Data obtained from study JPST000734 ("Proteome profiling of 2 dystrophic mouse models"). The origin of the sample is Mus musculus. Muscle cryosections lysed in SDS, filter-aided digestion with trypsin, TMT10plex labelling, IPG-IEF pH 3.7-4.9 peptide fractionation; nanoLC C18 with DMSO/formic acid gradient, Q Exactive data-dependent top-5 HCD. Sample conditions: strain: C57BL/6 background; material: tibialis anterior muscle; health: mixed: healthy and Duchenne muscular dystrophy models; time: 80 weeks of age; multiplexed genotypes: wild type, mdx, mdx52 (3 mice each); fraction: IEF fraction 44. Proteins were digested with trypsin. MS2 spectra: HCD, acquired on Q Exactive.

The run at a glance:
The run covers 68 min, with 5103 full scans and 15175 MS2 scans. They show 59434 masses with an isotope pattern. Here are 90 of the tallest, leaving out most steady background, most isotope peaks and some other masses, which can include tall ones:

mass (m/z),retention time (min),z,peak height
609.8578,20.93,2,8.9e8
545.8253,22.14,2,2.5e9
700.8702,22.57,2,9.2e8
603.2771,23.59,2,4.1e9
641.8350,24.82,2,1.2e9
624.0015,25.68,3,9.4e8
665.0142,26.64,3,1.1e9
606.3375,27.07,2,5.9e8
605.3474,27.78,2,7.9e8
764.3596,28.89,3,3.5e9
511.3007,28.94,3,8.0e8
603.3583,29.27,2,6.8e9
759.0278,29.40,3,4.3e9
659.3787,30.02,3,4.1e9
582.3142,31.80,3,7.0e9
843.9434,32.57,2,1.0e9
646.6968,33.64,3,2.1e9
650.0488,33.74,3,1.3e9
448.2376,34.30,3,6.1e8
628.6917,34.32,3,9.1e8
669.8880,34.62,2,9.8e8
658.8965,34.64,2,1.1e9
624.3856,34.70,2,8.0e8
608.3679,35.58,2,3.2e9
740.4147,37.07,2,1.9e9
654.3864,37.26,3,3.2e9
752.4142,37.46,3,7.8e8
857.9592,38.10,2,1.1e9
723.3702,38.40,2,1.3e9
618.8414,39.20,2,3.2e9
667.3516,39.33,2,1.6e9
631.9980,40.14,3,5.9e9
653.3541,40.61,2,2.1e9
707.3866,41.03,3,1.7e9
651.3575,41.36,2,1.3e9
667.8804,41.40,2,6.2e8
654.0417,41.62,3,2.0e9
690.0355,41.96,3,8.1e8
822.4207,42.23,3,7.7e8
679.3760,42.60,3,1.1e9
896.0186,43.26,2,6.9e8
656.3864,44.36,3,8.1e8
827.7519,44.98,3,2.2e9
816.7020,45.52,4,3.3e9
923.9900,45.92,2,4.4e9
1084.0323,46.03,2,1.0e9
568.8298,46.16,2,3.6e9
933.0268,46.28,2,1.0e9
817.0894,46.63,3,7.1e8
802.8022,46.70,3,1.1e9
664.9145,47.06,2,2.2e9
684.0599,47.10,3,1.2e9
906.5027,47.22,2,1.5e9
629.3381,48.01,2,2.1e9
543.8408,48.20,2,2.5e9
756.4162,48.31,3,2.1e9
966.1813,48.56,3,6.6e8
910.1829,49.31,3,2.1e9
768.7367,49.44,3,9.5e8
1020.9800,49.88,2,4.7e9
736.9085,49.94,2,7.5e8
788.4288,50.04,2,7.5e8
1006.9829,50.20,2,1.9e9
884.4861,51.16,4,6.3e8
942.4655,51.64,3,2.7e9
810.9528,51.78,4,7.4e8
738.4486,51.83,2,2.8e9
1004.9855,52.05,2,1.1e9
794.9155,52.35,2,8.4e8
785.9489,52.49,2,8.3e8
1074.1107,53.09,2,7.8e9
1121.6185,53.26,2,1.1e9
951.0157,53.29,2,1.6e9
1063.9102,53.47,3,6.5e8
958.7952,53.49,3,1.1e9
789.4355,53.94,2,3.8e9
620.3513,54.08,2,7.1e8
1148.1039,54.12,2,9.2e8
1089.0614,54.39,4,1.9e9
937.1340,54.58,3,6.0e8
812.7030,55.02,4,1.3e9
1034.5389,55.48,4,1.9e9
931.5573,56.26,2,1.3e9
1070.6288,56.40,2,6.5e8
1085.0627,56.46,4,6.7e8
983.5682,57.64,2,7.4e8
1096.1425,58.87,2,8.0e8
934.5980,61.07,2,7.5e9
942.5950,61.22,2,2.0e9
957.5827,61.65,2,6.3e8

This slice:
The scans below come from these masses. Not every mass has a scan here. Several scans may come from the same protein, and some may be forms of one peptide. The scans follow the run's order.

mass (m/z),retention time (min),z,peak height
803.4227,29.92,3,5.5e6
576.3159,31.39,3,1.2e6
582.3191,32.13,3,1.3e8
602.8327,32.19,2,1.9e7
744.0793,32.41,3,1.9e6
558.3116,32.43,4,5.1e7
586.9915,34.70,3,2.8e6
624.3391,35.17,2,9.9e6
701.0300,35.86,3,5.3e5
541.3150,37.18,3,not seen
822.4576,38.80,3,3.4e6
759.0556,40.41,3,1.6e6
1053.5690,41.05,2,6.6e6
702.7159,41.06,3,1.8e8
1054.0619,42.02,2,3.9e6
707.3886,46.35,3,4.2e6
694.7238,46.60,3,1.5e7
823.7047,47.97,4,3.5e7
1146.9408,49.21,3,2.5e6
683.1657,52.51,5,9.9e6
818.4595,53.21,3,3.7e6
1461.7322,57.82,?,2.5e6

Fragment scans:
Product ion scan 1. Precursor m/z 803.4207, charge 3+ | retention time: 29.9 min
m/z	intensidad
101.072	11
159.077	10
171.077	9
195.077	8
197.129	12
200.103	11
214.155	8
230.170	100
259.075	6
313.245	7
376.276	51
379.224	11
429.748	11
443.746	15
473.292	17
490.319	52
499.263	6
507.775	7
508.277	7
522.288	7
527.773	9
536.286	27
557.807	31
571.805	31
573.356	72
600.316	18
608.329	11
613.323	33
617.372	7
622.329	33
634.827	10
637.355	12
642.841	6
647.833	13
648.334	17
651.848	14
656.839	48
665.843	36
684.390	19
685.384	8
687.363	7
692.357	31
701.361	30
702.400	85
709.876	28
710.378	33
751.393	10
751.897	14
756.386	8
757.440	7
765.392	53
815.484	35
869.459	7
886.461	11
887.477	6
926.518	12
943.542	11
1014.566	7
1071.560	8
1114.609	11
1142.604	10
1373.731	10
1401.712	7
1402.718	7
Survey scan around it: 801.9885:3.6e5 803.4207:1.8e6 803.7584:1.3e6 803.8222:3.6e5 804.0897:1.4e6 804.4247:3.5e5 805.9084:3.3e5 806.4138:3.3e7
Peaks accounted for:
101.072 → imm. Q
159.077 → int SA
200.103 → int AQ
230.170 → cleaved tag
376.276 → y1
379.224 → b4^2
443.746 → b5^2
473.292 → y2-NH3
490.319 → y2
499.263 → b7-NH3^2
507.775 → b7^2
508.277 → b7^2 13C
527.773 → b8-NH3^2
536.286 → b8^2
571.805 → b9^2
573.356 → y3-CH4SO
613.323 → b10-H2O^2
622.329 → b10^2
637.355 → y3
656.839 → b11-H2O^2
665.843 → b11^2
692.357 → b12-H2O^2
701.361 → b12^2
702.400 → y4-CH4SO
756.386 → b13-H2O^2
757.440 → b4
765.392 → b13^2
815.484 → y5-CH4SO
869.459 → b5-NH3
886.461 → b15^2
943.542 → y6-CH4SO
1071.560 → b8
1114.609 → a9
1142.604 → b9
1373.731 → a12
1401.712 → b12
1402.718 → b12 13C
Proposed peptides: {"[TMT6plex]-ERLEEAGGATSAQIEM[Oxidation]NK[TMT6plex]": 0.99}

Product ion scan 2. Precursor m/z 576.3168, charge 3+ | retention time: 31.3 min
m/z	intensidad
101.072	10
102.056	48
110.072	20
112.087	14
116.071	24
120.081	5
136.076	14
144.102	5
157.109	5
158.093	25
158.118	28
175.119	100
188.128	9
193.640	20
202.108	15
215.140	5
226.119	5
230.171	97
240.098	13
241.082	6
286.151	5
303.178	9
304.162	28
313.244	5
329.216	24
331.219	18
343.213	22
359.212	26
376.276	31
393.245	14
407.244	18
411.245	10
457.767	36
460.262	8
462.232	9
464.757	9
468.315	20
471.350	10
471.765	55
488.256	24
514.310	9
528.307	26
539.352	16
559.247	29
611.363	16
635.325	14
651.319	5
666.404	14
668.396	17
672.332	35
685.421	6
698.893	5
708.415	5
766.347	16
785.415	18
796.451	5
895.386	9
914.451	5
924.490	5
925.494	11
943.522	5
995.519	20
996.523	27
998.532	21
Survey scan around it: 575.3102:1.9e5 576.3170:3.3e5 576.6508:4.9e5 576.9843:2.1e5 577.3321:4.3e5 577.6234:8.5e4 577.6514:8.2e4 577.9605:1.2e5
Peaks accounted for:
101.072 → imm. Q
102.056 → imm. E
112.087 → imm. R-NH3
157.109 → y1-H2O
158.093 → y1-NH3
175.119 → y1
193.640 → b1^2
230.171 → cleaved tag
286.151 → y2-H2O
304.162 → y2
343.213 → b4^2
407.244 → b5^2
462.232 → y4
468.315 → b2-NH3
471.765 → b6^2
528.307 → b7^2
539.352 → b3-NH3
559.247 → y5
668.396 → b4-NH3
672.332 → y6
685.421 → b4
785.415 → y7
796.451 → b5-NH3
914.451 → y8
925.494 → b6-NH3
Proposed peptides: {"[TMT6plex]-RVAEQELLD[Dehydrated]ASER": 0.90}

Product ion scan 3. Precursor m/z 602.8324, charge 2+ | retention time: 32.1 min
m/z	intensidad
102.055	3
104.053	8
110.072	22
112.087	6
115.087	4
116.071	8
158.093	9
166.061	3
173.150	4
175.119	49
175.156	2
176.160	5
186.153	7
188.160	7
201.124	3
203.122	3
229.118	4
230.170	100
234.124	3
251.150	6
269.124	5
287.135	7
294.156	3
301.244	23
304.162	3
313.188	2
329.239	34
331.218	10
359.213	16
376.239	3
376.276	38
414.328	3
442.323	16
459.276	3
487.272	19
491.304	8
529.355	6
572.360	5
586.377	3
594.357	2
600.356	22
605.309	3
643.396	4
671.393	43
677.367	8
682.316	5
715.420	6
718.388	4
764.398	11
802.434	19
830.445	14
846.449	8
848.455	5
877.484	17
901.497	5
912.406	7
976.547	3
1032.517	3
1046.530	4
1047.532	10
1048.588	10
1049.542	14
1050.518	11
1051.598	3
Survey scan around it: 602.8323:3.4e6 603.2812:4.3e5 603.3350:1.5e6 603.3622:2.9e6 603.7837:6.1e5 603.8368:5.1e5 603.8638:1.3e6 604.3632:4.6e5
Peaks accounted for:
102.055 → imm. E
104.053 → imm. M
112.087 → imm. R-NH3
158.093 → y1-NH3
175.119 → y1
230.170 → cleaved tag
287.135 → y2-NH3
294.156 → y5-H2O^2
304.162 → y2
313.188 → int QLA
331.218 → a1
359.213 → b1
459.276 → a2
487.272 → b2
572.360 → a3
600.356 → b3
605.309 → y5
643.396 → a4
671.393 → b4
718.388 → y6
802.434 → b5
846.449 → y7
901.497 → b6
Proposed peptides: {"[TMT6plex]-EQLAMVER": 0.99}
Another precursor seems to contribute: [TMT6plex]-VLSGEDK[TMT6plex] (2+, m/z 603.36): y1 376.276, b2 442.323, y2 491.304, b3 529.355, b4 586.377, y4 677.367, b5 715.420, y5 764.398, b6 830.445, y6 877.484

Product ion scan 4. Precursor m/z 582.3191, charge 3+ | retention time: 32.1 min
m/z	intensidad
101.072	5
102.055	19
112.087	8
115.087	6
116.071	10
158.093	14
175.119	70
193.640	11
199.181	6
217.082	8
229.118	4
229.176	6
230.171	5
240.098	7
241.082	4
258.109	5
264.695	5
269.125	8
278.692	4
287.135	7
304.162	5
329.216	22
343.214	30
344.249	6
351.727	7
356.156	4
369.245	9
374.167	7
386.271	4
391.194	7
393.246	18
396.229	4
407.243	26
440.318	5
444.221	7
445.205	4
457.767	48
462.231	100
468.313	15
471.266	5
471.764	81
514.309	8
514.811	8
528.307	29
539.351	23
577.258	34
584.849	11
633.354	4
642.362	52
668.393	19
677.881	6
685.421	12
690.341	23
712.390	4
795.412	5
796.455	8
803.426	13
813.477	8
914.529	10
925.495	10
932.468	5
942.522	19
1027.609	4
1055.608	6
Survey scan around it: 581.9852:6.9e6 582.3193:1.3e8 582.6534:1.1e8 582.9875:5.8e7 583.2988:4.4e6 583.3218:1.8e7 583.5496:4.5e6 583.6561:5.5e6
Compared with scan 2, this peptide measures about 18.01 Da heavier. Shared peaks include scan 2's b4, b4^2, b5^2, b6^2, b7^2, y1, y2 and y4. Moved by the same mass: that scan's y5 to 577.258, y6 to 690.341, y7 to 803.426, y8 to 932.468.
Peaks accounted for:
101.072 → imm. Q
102.055 → imm. E
112.087 → imm. R-NH3
158.093 → y1-NH3
175.119 → y1
193.640 → b1^2
217.082 → int SE
229.118 → int LD
230.171 → cleaved tag
240.098 → int EQ-H2O
258.109 → int EQ
278.692 → b3^2
287.135 → y2-NH3
304.162 → y2
343.214 → b4^2
374.167 → y3-NH3
386.271 → b1
391.194 → y3
407.243 → b5^2
444.221 → y4-H2O
445.205 → y4-NH3
462.231 → y4
468.313 → b2-NH3
471.764 → b6^2
528.307 → b7^2
539.351 → b3-NH3
577.258 → y5
584.849 → b8^2
633.354 → b9-H2O^2
642.362 → b9^2
668.393 → b4-NH3
677.881 → b10^2
685.421 → b4
690.341 → y6
712.390 → b11-H2O^2
796.455 → b5-NH3
803.426 → y7
813.477 → b5
914.529 → a6
925.495 → b6-NH3
932.468 → y8
942.522 → b6
1027.609 → a7
1055.608 → b7
Proposed peptides: {"[TMT6plex]-RVAEQELLDASER": 0.99}

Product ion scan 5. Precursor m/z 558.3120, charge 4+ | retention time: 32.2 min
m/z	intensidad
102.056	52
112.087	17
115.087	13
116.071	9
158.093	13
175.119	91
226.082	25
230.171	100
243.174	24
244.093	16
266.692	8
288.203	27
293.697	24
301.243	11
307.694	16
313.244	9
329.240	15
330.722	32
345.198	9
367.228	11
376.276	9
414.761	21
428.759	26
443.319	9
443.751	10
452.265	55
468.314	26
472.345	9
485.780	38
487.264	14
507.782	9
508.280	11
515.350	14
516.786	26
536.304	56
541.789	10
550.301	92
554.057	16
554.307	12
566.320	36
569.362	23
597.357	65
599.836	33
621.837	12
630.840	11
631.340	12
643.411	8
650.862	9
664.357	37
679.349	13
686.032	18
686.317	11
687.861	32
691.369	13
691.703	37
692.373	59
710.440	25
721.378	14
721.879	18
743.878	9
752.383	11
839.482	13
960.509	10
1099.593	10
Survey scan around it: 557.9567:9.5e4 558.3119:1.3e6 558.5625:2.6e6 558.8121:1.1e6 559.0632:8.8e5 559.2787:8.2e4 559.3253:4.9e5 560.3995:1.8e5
Peaks accounted for:
102.056 → imm. E
112.087 → imm. R-NH3
158.093 → y1-NH3
175.119 → y1
226.082 → int EN-H2O
230.171 → cleaved tag
243.174 → b2^2
244.093 → int EN
266.692 → y2^2
301.243 → a1
307.694 → b3^2
329.240 → b1
330.722 → y3^2
428.759 → b5^2
443.751 → y5-NH3^2
452.265 → y5^2
468.314 → b2-NH3
485.780 → b6^2
507.782 → y6-H2O^2
508.280 → y6-H2O^2 13C
515.350 → y2-NH3
516.786 → y6^2
541.789 → b7-NH3^2
550.301 → b7^2
554.057 → parent-NH3^4
554.307 → parent-NH3^4 13C
566.320 → y7^2
597.357 → b3-NH3
599.836 → b8^2
621.837 → y8-H2O^2
630.840 → y8^2
631.340 → y8^2 13C
643.411 → y3-NH3
664.357 → b9^2
679.349 → y9-NH3^2
687.861 → y9^2
710.440 → b4-NH3
721.378 → b10^2
721.879 → b10^2 13C
743.878 → y10-NH3^2
752.383 → y10^2
839.482 → b5-NH3
1099.593 → b7
Proposed peptides: {"[TMT6plex]-VRELENEVENEQK[TMT6plex]R": 0.99}

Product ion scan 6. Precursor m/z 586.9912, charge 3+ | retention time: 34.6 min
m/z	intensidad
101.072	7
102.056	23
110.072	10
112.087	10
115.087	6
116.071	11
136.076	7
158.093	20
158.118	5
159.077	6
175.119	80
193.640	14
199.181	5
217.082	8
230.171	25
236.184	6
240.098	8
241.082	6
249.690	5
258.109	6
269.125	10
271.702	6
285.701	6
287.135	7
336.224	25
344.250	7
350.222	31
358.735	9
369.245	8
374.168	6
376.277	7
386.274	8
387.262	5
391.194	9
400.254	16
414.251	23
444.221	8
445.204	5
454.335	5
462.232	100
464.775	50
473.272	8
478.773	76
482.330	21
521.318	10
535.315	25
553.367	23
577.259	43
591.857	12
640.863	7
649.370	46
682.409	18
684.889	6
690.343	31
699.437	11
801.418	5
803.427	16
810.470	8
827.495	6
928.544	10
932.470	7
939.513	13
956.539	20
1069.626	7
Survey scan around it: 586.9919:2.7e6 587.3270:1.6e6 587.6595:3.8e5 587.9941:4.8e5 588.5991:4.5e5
Peaks accounted for: nothing assigned
Proposed peptides: unknown

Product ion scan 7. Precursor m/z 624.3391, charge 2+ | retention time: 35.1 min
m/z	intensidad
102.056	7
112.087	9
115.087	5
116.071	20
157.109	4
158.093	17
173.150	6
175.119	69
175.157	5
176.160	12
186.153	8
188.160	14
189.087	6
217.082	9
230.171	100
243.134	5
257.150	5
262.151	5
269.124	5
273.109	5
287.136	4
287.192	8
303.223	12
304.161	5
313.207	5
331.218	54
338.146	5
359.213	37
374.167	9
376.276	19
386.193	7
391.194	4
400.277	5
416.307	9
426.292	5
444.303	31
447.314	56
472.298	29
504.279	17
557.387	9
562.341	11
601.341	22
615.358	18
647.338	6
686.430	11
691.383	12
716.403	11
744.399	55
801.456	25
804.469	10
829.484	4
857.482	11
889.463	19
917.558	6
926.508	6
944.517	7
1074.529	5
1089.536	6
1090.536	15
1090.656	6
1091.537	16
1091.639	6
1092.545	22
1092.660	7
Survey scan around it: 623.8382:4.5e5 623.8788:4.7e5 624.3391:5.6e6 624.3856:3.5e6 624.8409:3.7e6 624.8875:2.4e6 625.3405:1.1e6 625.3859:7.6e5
Peaks accounted for:
102.056 → imm. E
112.087 → imm. R-NH3
157.109 → y1-H2O
158.093 → y1-NH3
175.119 → y1
189.087 → int SE-CO
217.082 → int SE
230.171 → cleaved tag
243.134 → int LE
257.150 → int E[Methyl]I
273.109 → int EE[Methyl]
287.136 → y2-NH3
304.161 → y2
331.218 → a1
359.213 → b1
374.167 → y3-NH3
386.193 → int LEE[Methyl]
391.194 → y3
444.303 → a2
472.298 → b2
504.279 → y4
601.341 → b3
647.338 → y5
716.403 → a4
744.399 → b4
829.484 → a5
857.482 → b5
889.463 → y7
926.508 → b6-H2O
944.517 → b6
Proposed peptides: {"[TMT6plex]-ELEE[Methyl]ISER": 0.45, "[TMT6plex]-ELEE[Methyl]LSER": 0.45}
The I/L forms fit the peaks equally well.

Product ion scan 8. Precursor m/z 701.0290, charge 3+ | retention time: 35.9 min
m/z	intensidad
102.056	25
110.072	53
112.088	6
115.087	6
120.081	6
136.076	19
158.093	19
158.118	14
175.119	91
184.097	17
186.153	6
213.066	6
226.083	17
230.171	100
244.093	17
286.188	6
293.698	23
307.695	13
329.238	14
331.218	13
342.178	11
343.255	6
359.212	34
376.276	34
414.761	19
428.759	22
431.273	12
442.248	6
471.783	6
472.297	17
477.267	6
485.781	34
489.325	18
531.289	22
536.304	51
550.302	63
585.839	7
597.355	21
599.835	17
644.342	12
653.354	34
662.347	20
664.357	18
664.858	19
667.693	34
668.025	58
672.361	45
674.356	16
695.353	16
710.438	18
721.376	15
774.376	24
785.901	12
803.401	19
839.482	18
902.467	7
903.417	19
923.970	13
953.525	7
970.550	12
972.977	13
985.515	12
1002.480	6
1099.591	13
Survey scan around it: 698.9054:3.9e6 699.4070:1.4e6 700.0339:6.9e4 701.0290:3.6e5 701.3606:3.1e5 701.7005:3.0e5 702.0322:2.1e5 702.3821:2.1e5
Relative to scan 5, the neutral mass is about 129.15 Da lighter. Shared peaks include scan 5's b5^2, b6^2, b7, b7^2, b8^2, b9^2, b10^2 and y1.
Peaks accounted for:
102.056 → imm. E
112.088 → imm. R-NH3
158.093 → y1-NH3
175.119 → y1
230.171 → cleaved tag
307.695 → b3^2
329.238 → b1
428.759 → b5^2
477.267 → b6-NH3^2
485.781 → b6^2
531.289 → y3
550.302 → b7^2
597.355 → b3-NH3
599.835 → b8^2
664.357 → b9^2
664.858 → b9^2 13C
695.353 → parent-NH3^3
710.438 → b4-NH3
721.376 → b10^2
774.376 → y5
785.901 → b11^2
839.482 → b5-NH3
903.417 → y6
953.525 → b6-NH3
970.550 → b6
1002.480 → y7
1099.591 → b7
Proposed peptides: {"[TMT6plex]-VRELENEVENEQK[Succinyl]R": 0.75}

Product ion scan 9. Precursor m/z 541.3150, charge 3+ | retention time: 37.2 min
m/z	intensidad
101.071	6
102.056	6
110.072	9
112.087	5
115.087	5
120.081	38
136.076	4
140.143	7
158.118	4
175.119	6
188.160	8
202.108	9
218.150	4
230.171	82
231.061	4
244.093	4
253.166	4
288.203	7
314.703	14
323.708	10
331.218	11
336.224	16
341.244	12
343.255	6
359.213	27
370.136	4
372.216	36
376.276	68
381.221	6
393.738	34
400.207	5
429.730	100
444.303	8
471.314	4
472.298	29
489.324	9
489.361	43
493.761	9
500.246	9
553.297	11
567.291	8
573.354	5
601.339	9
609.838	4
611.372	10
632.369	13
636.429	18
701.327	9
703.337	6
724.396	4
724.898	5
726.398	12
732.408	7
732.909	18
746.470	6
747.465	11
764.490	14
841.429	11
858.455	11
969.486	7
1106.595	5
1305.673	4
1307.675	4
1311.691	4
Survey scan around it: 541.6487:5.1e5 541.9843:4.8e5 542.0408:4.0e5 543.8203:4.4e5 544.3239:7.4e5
Peaks accounted for:
101.071 → imm. Q
102.056 → imm. E
112.087 → imm. R-NH3
120.081 → imm. F
230.171 → cleaved tag
231.061 → int DD
244.093 → int DQ
314.703 → b3^2
331.218 → a1
359.213 → b1
372.216 → b4^2
376.276 → y1
429.730 → b5^2
444.303 → a2
472.298 → b2
489.361 → y2
493.761 → b6^2
500.246 → int LRDD
567.291 → b7^2
611.372 → b3-NH3
632.369 → y8^2
636.429 → y3
726.398 → b4-NH3
747.465 → y4-NH3
764.490 → y4
841.429 → b5-NH3
858.455 → b5
969.486 → b6-NH3
Proposed peptides: {"[TMT6plex]-ELRDDQFLK[TMT6plex]": 0.99}

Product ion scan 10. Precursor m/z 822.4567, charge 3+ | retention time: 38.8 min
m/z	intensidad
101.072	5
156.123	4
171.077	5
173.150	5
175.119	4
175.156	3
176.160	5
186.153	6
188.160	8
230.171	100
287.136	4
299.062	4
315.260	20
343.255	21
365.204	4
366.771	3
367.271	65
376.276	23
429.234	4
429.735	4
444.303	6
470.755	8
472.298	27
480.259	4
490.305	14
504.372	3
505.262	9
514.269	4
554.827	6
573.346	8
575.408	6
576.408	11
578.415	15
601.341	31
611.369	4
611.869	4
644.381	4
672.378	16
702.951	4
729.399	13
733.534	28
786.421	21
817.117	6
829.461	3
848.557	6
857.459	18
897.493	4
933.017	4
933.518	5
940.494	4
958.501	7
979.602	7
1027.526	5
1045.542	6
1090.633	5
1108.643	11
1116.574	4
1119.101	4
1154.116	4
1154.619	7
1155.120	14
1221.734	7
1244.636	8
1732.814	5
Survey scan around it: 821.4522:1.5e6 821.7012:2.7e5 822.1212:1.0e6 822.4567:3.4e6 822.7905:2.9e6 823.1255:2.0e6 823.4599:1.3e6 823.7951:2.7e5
Peaks accounted for:
101.072 → imm. Q
230.171 → cleaved tag
287.136 → int SAQ
315.260 → a1
343.255 → b1
367.271 → y2^2
376.276 → y1
444.303 → a2
472.298 → b2
490.305 → y4^2
554.827 → y5^2
573.346 → a3
601.341 → b3
611.369 → y6^2
611.869 → y6^2 13C
644.381 → a4
672.378 → b4
729.399 → b5
733.534 → y2
786.421 → b6
829.461 → a7
848.557 → y3
857.459 → b7
897.493 → y13^2
933.017 → y14^2
933.518 → y14^2 13C
940.494 → b8-H2O
958.501 → b8
979.602 → y4
1027.526 → b9-H2O
1045.542 → b9
1090.633 → y5-H2O
1108.643 → y5
1116.574 → b10
1221.734 → y6
1244.636 → b11
1732.814 → b15
Proposed peptides: {"[TMT6plex]-LEEAGGATSAQIEMN[Deamidated]K[TMT6plex]K[TMT6plex]": 0.99}

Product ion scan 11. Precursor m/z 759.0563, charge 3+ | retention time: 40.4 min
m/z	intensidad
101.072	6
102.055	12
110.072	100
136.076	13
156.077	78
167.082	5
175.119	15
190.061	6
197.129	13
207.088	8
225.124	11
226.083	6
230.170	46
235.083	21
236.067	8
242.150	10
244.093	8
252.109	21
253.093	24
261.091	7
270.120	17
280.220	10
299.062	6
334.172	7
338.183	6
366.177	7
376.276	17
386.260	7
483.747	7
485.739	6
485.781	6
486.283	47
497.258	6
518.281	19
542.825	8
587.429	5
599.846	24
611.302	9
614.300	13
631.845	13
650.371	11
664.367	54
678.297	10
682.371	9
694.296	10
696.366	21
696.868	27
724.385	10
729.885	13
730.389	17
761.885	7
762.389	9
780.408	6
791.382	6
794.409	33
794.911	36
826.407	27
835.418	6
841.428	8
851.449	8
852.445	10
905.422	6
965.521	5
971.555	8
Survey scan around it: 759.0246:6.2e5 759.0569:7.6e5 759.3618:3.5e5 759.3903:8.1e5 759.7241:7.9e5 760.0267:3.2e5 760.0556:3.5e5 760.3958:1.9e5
Peaks accounted for:
101.072 → imm. Q
102.055 → imm. E
110.072 → imm. H
156.077 → y1
230.170 → cleaved tag
252.109 → y2-H2O
253.093 → y2-NH3
270.120 → y2
366.177 → y3-NH3
518.281 → b5^2
587.429 → b1
631.845 → b7^2
696.366 → b8^2
696.868 → b8^2 13C
761.885 → b9^2
762.389 → b9^2 13C
826.407 → b10^2
971.555 → b5-CH4SO
Proposed peptides: {"[TMT6plex]-K[TMT6plex]M[Oxidation]EGDLNEMEIQLNH": 0.99}

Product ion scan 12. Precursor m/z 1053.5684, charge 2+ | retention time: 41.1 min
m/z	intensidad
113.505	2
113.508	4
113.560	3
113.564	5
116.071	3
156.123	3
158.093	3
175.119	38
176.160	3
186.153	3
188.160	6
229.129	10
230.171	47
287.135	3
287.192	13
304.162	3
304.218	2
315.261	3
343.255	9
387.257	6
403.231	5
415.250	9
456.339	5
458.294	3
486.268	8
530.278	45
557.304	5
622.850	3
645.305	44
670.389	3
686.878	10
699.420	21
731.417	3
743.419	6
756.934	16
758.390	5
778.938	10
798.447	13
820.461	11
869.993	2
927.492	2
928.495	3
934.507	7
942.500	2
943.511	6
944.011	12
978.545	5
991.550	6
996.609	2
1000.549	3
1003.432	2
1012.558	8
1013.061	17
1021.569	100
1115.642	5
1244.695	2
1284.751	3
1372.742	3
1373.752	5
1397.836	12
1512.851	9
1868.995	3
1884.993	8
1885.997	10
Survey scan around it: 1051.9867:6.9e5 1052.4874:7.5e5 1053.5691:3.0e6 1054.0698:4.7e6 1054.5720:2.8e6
Peaks accounted for:
158.093 → y1-NH3
175.119 → y1
230.171 → cleaved tag
287.135 → y2-NH3
287.192 → b1
304.162 → y2
387.257 → a2
403.231 → y3
415.250 → b2
486.268 → y4-CH4SO
530.278 → b3
557.304 → y5-CH4SO
622.850 → b7^2
645.305 → b4
670.389 → y6-CH4SO
686.878 → b8^2
699.420 → y10-CH4SO^2
731.417 → y10^2
743.419 → b9^2
758.390 → b5
778.938 → b10^2
798.447 → y7-CH4SO
927.492 → y8-CH4SO
928.495 → y8-CH4SO 13C
1021.569 → parent-CH4SO^2
1115.642 → b6
1244.695 → b7
1284.751 → y9-CH4SO
1372.742 → b8
1397.836 → y10-CH4SO
1512.851 → y11-CH4SO
Proposed peptides: {"[TMT6plex]-GQDDLK[TMT6plex]EQLAM[Oxidation]VER": 0.99}

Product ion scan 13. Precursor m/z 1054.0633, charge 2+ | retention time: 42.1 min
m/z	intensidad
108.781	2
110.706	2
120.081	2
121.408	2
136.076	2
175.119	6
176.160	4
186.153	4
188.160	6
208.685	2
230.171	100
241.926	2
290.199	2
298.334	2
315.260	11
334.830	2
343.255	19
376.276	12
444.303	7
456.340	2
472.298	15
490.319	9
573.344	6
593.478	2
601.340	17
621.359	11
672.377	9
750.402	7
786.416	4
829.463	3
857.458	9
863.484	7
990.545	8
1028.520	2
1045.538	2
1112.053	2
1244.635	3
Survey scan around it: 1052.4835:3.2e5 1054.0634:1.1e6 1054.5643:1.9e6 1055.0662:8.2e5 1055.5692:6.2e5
Against scan 10, the neutral mass is about 358.24 Da lighter. Shared peaks include that scan's b2, b3, b4, b6, b7, b9, b11 and y1. Shifted by that mass: scan 10's y3 to 490.319 (y2 here), y4 to 621.359 (y3 here), y5 to 750.402 (y4 here), y6 to 863.484 (y5 here).
Peaks accounted for:
230.171 → cleaved tag
315.260 → a1
343.255 → b1
376.276 → y1
444.303 → a2
472.298 → b2
490.319 → y2
573.344 → a3
601.340 → b3
621.359 → y3
672.377 → b4
750.402 → y4
786.416 → b6
829.463 → a7
857.458 → b7
863.484 → y5
1045.538 → b9
1244.635 → b11
Proposed peptides: {"[TMT6plex]-LEEAGGATSAQIEMNK[TMT6plex]": 0.99}

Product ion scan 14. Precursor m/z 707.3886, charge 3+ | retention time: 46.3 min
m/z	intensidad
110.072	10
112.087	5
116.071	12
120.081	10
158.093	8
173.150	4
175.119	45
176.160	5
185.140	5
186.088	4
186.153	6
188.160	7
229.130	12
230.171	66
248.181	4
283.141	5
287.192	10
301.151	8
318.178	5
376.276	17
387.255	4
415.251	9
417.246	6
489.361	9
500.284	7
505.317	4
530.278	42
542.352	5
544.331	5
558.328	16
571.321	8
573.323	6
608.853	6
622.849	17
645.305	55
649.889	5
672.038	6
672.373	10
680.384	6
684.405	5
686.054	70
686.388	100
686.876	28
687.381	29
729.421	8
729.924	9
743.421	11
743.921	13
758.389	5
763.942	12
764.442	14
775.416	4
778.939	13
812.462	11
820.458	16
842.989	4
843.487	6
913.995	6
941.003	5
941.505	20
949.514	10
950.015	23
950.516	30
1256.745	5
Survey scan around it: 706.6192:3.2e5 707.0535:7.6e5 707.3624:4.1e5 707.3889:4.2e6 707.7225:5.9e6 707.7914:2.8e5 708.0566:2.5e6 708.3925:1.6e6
Relative to scan 12, the neutral mass is about 14.02 Da heavier. Shared peaks include that scan's b3, b4, b5, b7^2, b8^2, b9^2, b10^2 and y1. Moved by the same mass: scan 12's y2 to 318.178, y3 to 417.246.
Peaks accounted for:
112.087 → imm. R-NH3
158.093 → y1-NH3
175.119 → y1
230.171 → cleaved tag
287.192 → b1
301.151 → y2-NH3
318.178 → y2
387.255 → a2
415.251 → b2
417.246 → y3
500.284 → y4-CH4SO
530.278 → b3
558.328 → b6^2
571.321 → y5-CH4SO
622.849 → b7^2
645.305 → b4
684.405 → y6-CH4SO
686.054 → parent-CH4SO^3
686.388 → parent-CH4SO^3 13C
686.876 → b8^2
687.381 → b8^2 13C
729.421 → y10-H2O^2
729.924 → y10-H2O^2 13C
743.421 → b9^2
743.921 → b9^2 13C
758.389 → b5
778.939 → b10^2
812.462 → y7-CH4SO
941.505 → y8-CH4SO
Proposed peptides: {"[TMT6plex]-GQDDLK[TMT6plex]EQLAM[Oxidation]VE[Methyl]R": 0.90}

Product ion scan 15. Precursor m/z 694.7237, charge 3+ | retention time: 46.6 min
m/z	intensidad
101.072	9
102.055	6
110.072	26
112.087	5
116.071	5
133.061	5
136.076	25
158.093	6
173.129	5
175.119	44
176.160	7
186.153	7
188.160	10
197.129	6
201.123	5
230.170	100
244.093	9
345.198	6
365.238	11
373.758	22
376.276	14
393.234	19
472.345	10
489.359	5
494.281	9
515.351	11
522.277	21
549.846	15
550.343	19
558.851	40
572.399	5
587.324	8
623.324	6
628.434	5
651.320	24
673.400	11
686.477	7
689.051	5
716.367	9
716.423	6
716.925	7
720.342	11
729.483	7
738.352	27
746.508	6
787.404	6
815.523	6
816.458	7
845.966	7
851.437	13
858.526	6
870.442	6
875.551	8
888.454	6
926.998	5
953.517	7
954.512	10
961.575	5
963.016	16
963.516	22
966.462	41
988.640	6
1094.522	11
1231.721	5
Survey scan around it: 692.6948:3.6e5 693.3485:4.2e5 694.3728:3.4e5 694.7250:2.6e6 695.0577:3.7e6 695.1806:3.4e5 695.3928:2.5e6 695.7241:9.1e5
Peaks accounted for:
101.072 → imm. Q
102.055 → imm. E
112.087 → imm. R-NH3
136.076 → imm. Y
158.093 → y1-NH3
173.129 → int SL-CO
175.119 → y1
201.123 → int SL
230.170 → cleaved tag
244.093 → int DQ
365.238 → a1
373.758 → y4^2
393.234 → b1
494.281 → a2
515.351 → y2-NH3
522.277 → b2
549.846 → y7-H2O^2
550.343 → y7-NH3^2
558.851 → y7^2
572.399 → int TLK[TMT6plex]
623.324 → a3
628.434 → y3-NH3
651.320 → b3
689.051 → parent-NH3^3
716.423 → y10^2
716.925 → y10^2 13C
720.342 → b4-H2O
729.483 → y4-NH3
738.352 → b4
746.508 → y4
851.437 → b5
858.526 → y5-NH3
875.551 → y5
966.462 → b6
988.640 → y6
1094.522 → b7
1231.721 → y8
Proposed peptides: {"[TMT6plex]-YEESLDQLETLK[TMT6plex]R": 0.99}

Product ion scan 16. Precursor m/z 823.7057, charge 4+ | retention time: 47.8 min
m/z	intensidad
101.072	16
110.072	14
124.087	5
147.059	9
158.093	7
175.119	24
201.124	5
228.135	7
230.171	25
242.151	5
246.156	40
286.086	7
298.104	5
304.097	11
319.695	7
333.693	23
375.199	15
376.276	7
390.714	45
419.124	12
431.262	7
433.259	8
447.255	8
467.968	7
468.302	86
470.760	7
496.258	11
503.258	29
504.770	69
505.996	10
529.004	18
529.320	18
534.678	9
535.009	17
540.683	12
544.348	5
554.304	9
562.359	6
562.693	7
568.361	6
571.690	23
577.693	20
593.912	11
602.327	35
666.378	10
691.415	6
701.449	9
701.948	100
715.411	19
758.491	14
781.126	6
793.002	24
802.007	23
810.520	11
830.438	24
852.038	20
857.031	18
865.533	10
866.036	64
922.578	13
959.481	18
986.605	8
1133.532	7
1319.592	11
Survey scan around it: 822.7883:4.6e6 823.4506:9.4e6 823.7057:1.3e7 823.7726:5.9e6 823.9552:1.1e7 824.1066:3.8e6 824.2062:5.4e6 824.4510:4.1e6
Peaks accounted for: nothing assigned
Proposed peptides: unassigned

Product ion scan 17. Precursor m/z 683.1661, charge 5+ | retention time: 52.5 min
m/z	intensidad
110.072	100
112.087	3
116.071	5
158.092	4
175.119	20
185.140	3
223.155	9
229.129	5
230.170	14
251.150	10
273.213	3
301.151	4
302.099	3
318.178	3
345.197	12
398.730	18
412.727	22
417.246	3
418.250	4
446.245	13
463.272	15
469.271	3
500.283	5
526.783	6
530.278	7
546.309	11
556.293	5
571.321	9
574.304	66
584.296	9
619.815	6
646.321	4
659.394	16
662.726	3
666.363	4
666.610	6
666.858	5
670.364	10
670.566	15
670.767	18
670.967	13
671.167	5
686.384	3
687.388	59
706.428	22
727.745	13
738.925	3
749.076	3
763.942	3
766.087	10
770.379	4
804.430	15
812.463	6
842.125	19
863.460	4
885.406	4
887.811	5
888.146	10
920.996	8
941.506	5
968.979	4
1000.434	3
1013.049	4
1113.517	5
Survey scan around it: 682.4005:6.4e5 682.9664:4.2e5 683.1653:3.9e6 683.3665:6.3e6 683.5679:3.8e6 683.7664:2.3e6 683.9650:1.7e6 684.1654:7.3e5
Peaks accounted for:
110.072 → imm. H
112.087 → imm. R-NH3
158.092 → y1-NH3
175.119 → y1
223.155 → int LH-CO
230.170 → cleaved tag
251.150 → int LH
301.151 → y2-NH3
302.099 → int DDA
318.178 → y2
345.197 → b1
412.727 → b5^2
417.246 → y3
418.250 → a2
446.245 → b2
469.271 → b6^2
500.283 → y4-CH4SO
526.783 → b7^2
546.309 → a3
556.293 → b3-H2O
571.321 → y5-CH4SO
574.304 → b3
584.296 → b8^2
619.815 → b9^2
646.321 → b15^3
659.394 → a4
670.364 → b4-NH3
687.388 → b4
749.076 → y17^3
812.463 → y7-CH4SO
863.460 → y20^3
941.506 → y8-CH4SO
968.979 → b15^2
Proposed peptides: {"[TMT6plex]-DTQLHLDDALRGQD[Methyl]DLK[TMT6plex]EQLAM[Oxidation]VE[Methyl]R": 0.25, "[TMT6plex]-DTQLHLDDALRGQDD[Methyl]LK[TMT6plex]EQLAM[Oxidation]VE[Methyl]R": 0.25, "[TMT6plex]-DTQLHLDDALRGQDDLK[TMT6plex]E[Methyl]QLAM[Oxidation]VE[Methyl]R": 0.25, "[TMT6plex]-DTQLHLDDALR[Methyl]GQDDLK[TMT6plex]EQLAM[Oxidation]VE[Methyl]R": 0.15}
The site of the modification is ambiguous.

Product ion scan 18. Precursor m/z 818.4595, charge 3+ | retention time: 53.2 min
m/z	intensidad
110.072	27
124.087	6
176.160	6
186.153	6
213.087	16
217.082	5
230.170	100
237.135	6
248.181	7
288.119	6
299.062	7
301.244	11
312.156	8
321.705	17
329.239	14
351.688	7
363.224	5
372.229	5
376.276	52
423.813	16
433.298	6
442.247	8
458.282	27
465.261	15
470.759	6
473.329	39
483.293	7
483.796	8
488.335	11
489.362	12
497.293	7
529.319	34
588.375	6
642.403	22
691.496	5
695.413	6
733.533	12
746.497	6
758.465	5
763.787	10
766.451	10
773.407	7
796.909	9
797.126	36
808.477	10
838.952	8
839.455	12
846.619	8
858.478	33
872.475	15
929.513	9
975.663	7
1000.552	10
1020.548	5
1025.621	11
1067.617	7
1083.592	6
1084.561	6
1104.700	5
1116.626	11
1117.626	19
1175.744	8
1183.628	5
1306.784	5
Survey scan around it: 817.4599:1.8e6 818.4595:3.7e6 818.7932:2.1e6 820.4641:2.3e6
Peaks accounted for:
230.170 → cleaved tag
288.119 → int TDA
321.705 → b3^2
363.224 → b4-H2O^2
372.229 → b4^2
376.276 → y1
423.813 → y3^2
458.282 → b1
465.261 → b6^2
488.335 → y4^2
529.319 → b2
588.375 → y6^2
642.403 → b3
733.533 → y2
797.126 → parent-CH4SO^3
846.619 → y3
858.478 → b5
929.513 → b6
975.663 → y4
1000.552 → b7
1083.592 → b8-CH4SO
1104.700 → y5
1175.744 → y6
1306.784 → y7
Proposed peptides: {"[TMT6plex]-K[Succinyl]AITDAAM[Oxidation]MAEELK[TMT6plex]K[TMT6plex]": 0.80, "[TMT6plex]-K[Succinyl]AITDAAMM[Oxidation]AEELK[TMT6plex]K[TMT6plex]": 0.10}
The site of the modification is ambiguous.

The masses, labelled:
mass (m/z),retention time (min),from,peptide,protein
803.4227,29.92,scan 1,[TMT6plex]-ERLEEAGGATSAQIEM[Oxidation]NK[TMT6plex],Myh4 (or a close relative)
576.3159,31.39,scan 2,[TMT6plex]-RVAEQELLD[Dehydrated]ASER,Myh4
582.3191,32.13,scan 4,[TMT6plex]-RVAEQELLDASER,Myh4
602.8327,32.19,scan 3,[TMT6plex]-EQLAMVER,Myh4 (or a close relative)
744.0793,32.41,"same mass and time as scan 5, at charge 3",[TMT6plex]-VRELENEVENEQK[TMT6plex]R,Myh4
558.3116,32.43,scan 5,[TMT6plex]-VRELENEVENEQK[TMT6plex]R,Myh4
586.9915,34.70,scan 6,unknown,-
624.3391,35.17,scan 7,[TMT6plex]-ELEE[Methyl]ISER (I or L uncertain),Myh4 (or a close relative)
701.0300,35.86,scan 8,[TMT6plex]-VRELENEVENEQK[Succinyl]R (uncertain),"Myh4, if the peptide is right"
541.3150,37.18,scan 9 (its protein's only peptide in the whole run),[TMT6plex]-ELRDDQFLK[TMT6plex],Supt6h (rests on one peptide)
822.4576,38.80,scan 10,[TMT6plex]-LEEAGGATSAQIEMN[Deamidated]K[TMT6plex]K[TMT6plex],Myh4 (or a close relative)
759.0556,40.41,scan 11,[TMT6plex]-K[TMT6plex]M[Oxidation]EGDLNEMEIQLNH,Myh4 (or a close relative)
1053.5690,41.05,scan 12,[TMT6plex]-GQDDLK[TMT6plex]EQLAM[Oxidation]VER,Myh4
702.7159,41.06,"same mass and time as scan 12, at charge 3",[TMT6plex]-GQDDLK[TMT6plex]EQLAM[Oxidation]VER,Myh4
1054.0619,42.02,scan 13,[TMT6plex]-LEEAGGATSAQIEMNK[TMT6plex],Myh4 (or a close relative)
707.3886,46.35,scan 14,[TMT6plex]-GQDDLK[TMT6plex]EQLAM[Oxidation]VE[Methyl]R,Myh4
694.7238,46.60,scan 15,[TMT6plex]-YEESLDQLETLK[TMT6plex]R,Myh4 (or a close relative)
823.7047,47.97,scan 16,unknown,-
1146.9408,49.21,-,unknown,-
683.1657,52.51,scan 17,[TMT6plex]-DTQLHLDDALRGQD[Methyl]DLK[TMT6plex]EQLAM[Oxidation]VE[Methyl]R (site uncertain),Myh4
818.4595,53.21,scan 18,[TMT6plex]-K[Succinyl]AITDAAM[Oxidation]MAEELK[TMT6plex]K[TMT6plex] (site uncertain),Myh4 (or a close relative)
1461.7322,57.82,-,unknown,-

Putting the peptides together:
- Scans 1, 2, 3, 4, 5, 7, 10, 11, 12, 13, 14, 15, 17 and 18: 12 peptides of Myosin-4 (Myh4, Q5SX39). These scans cover residues 1146-1170, 1492-1504, 1621-1635, 1656-1680, 1704-1716, 1761-1775 and 1823-1836 of its 1939 residues. 8 of the peptides could also come from a close relative. Scan 8 may belong here too.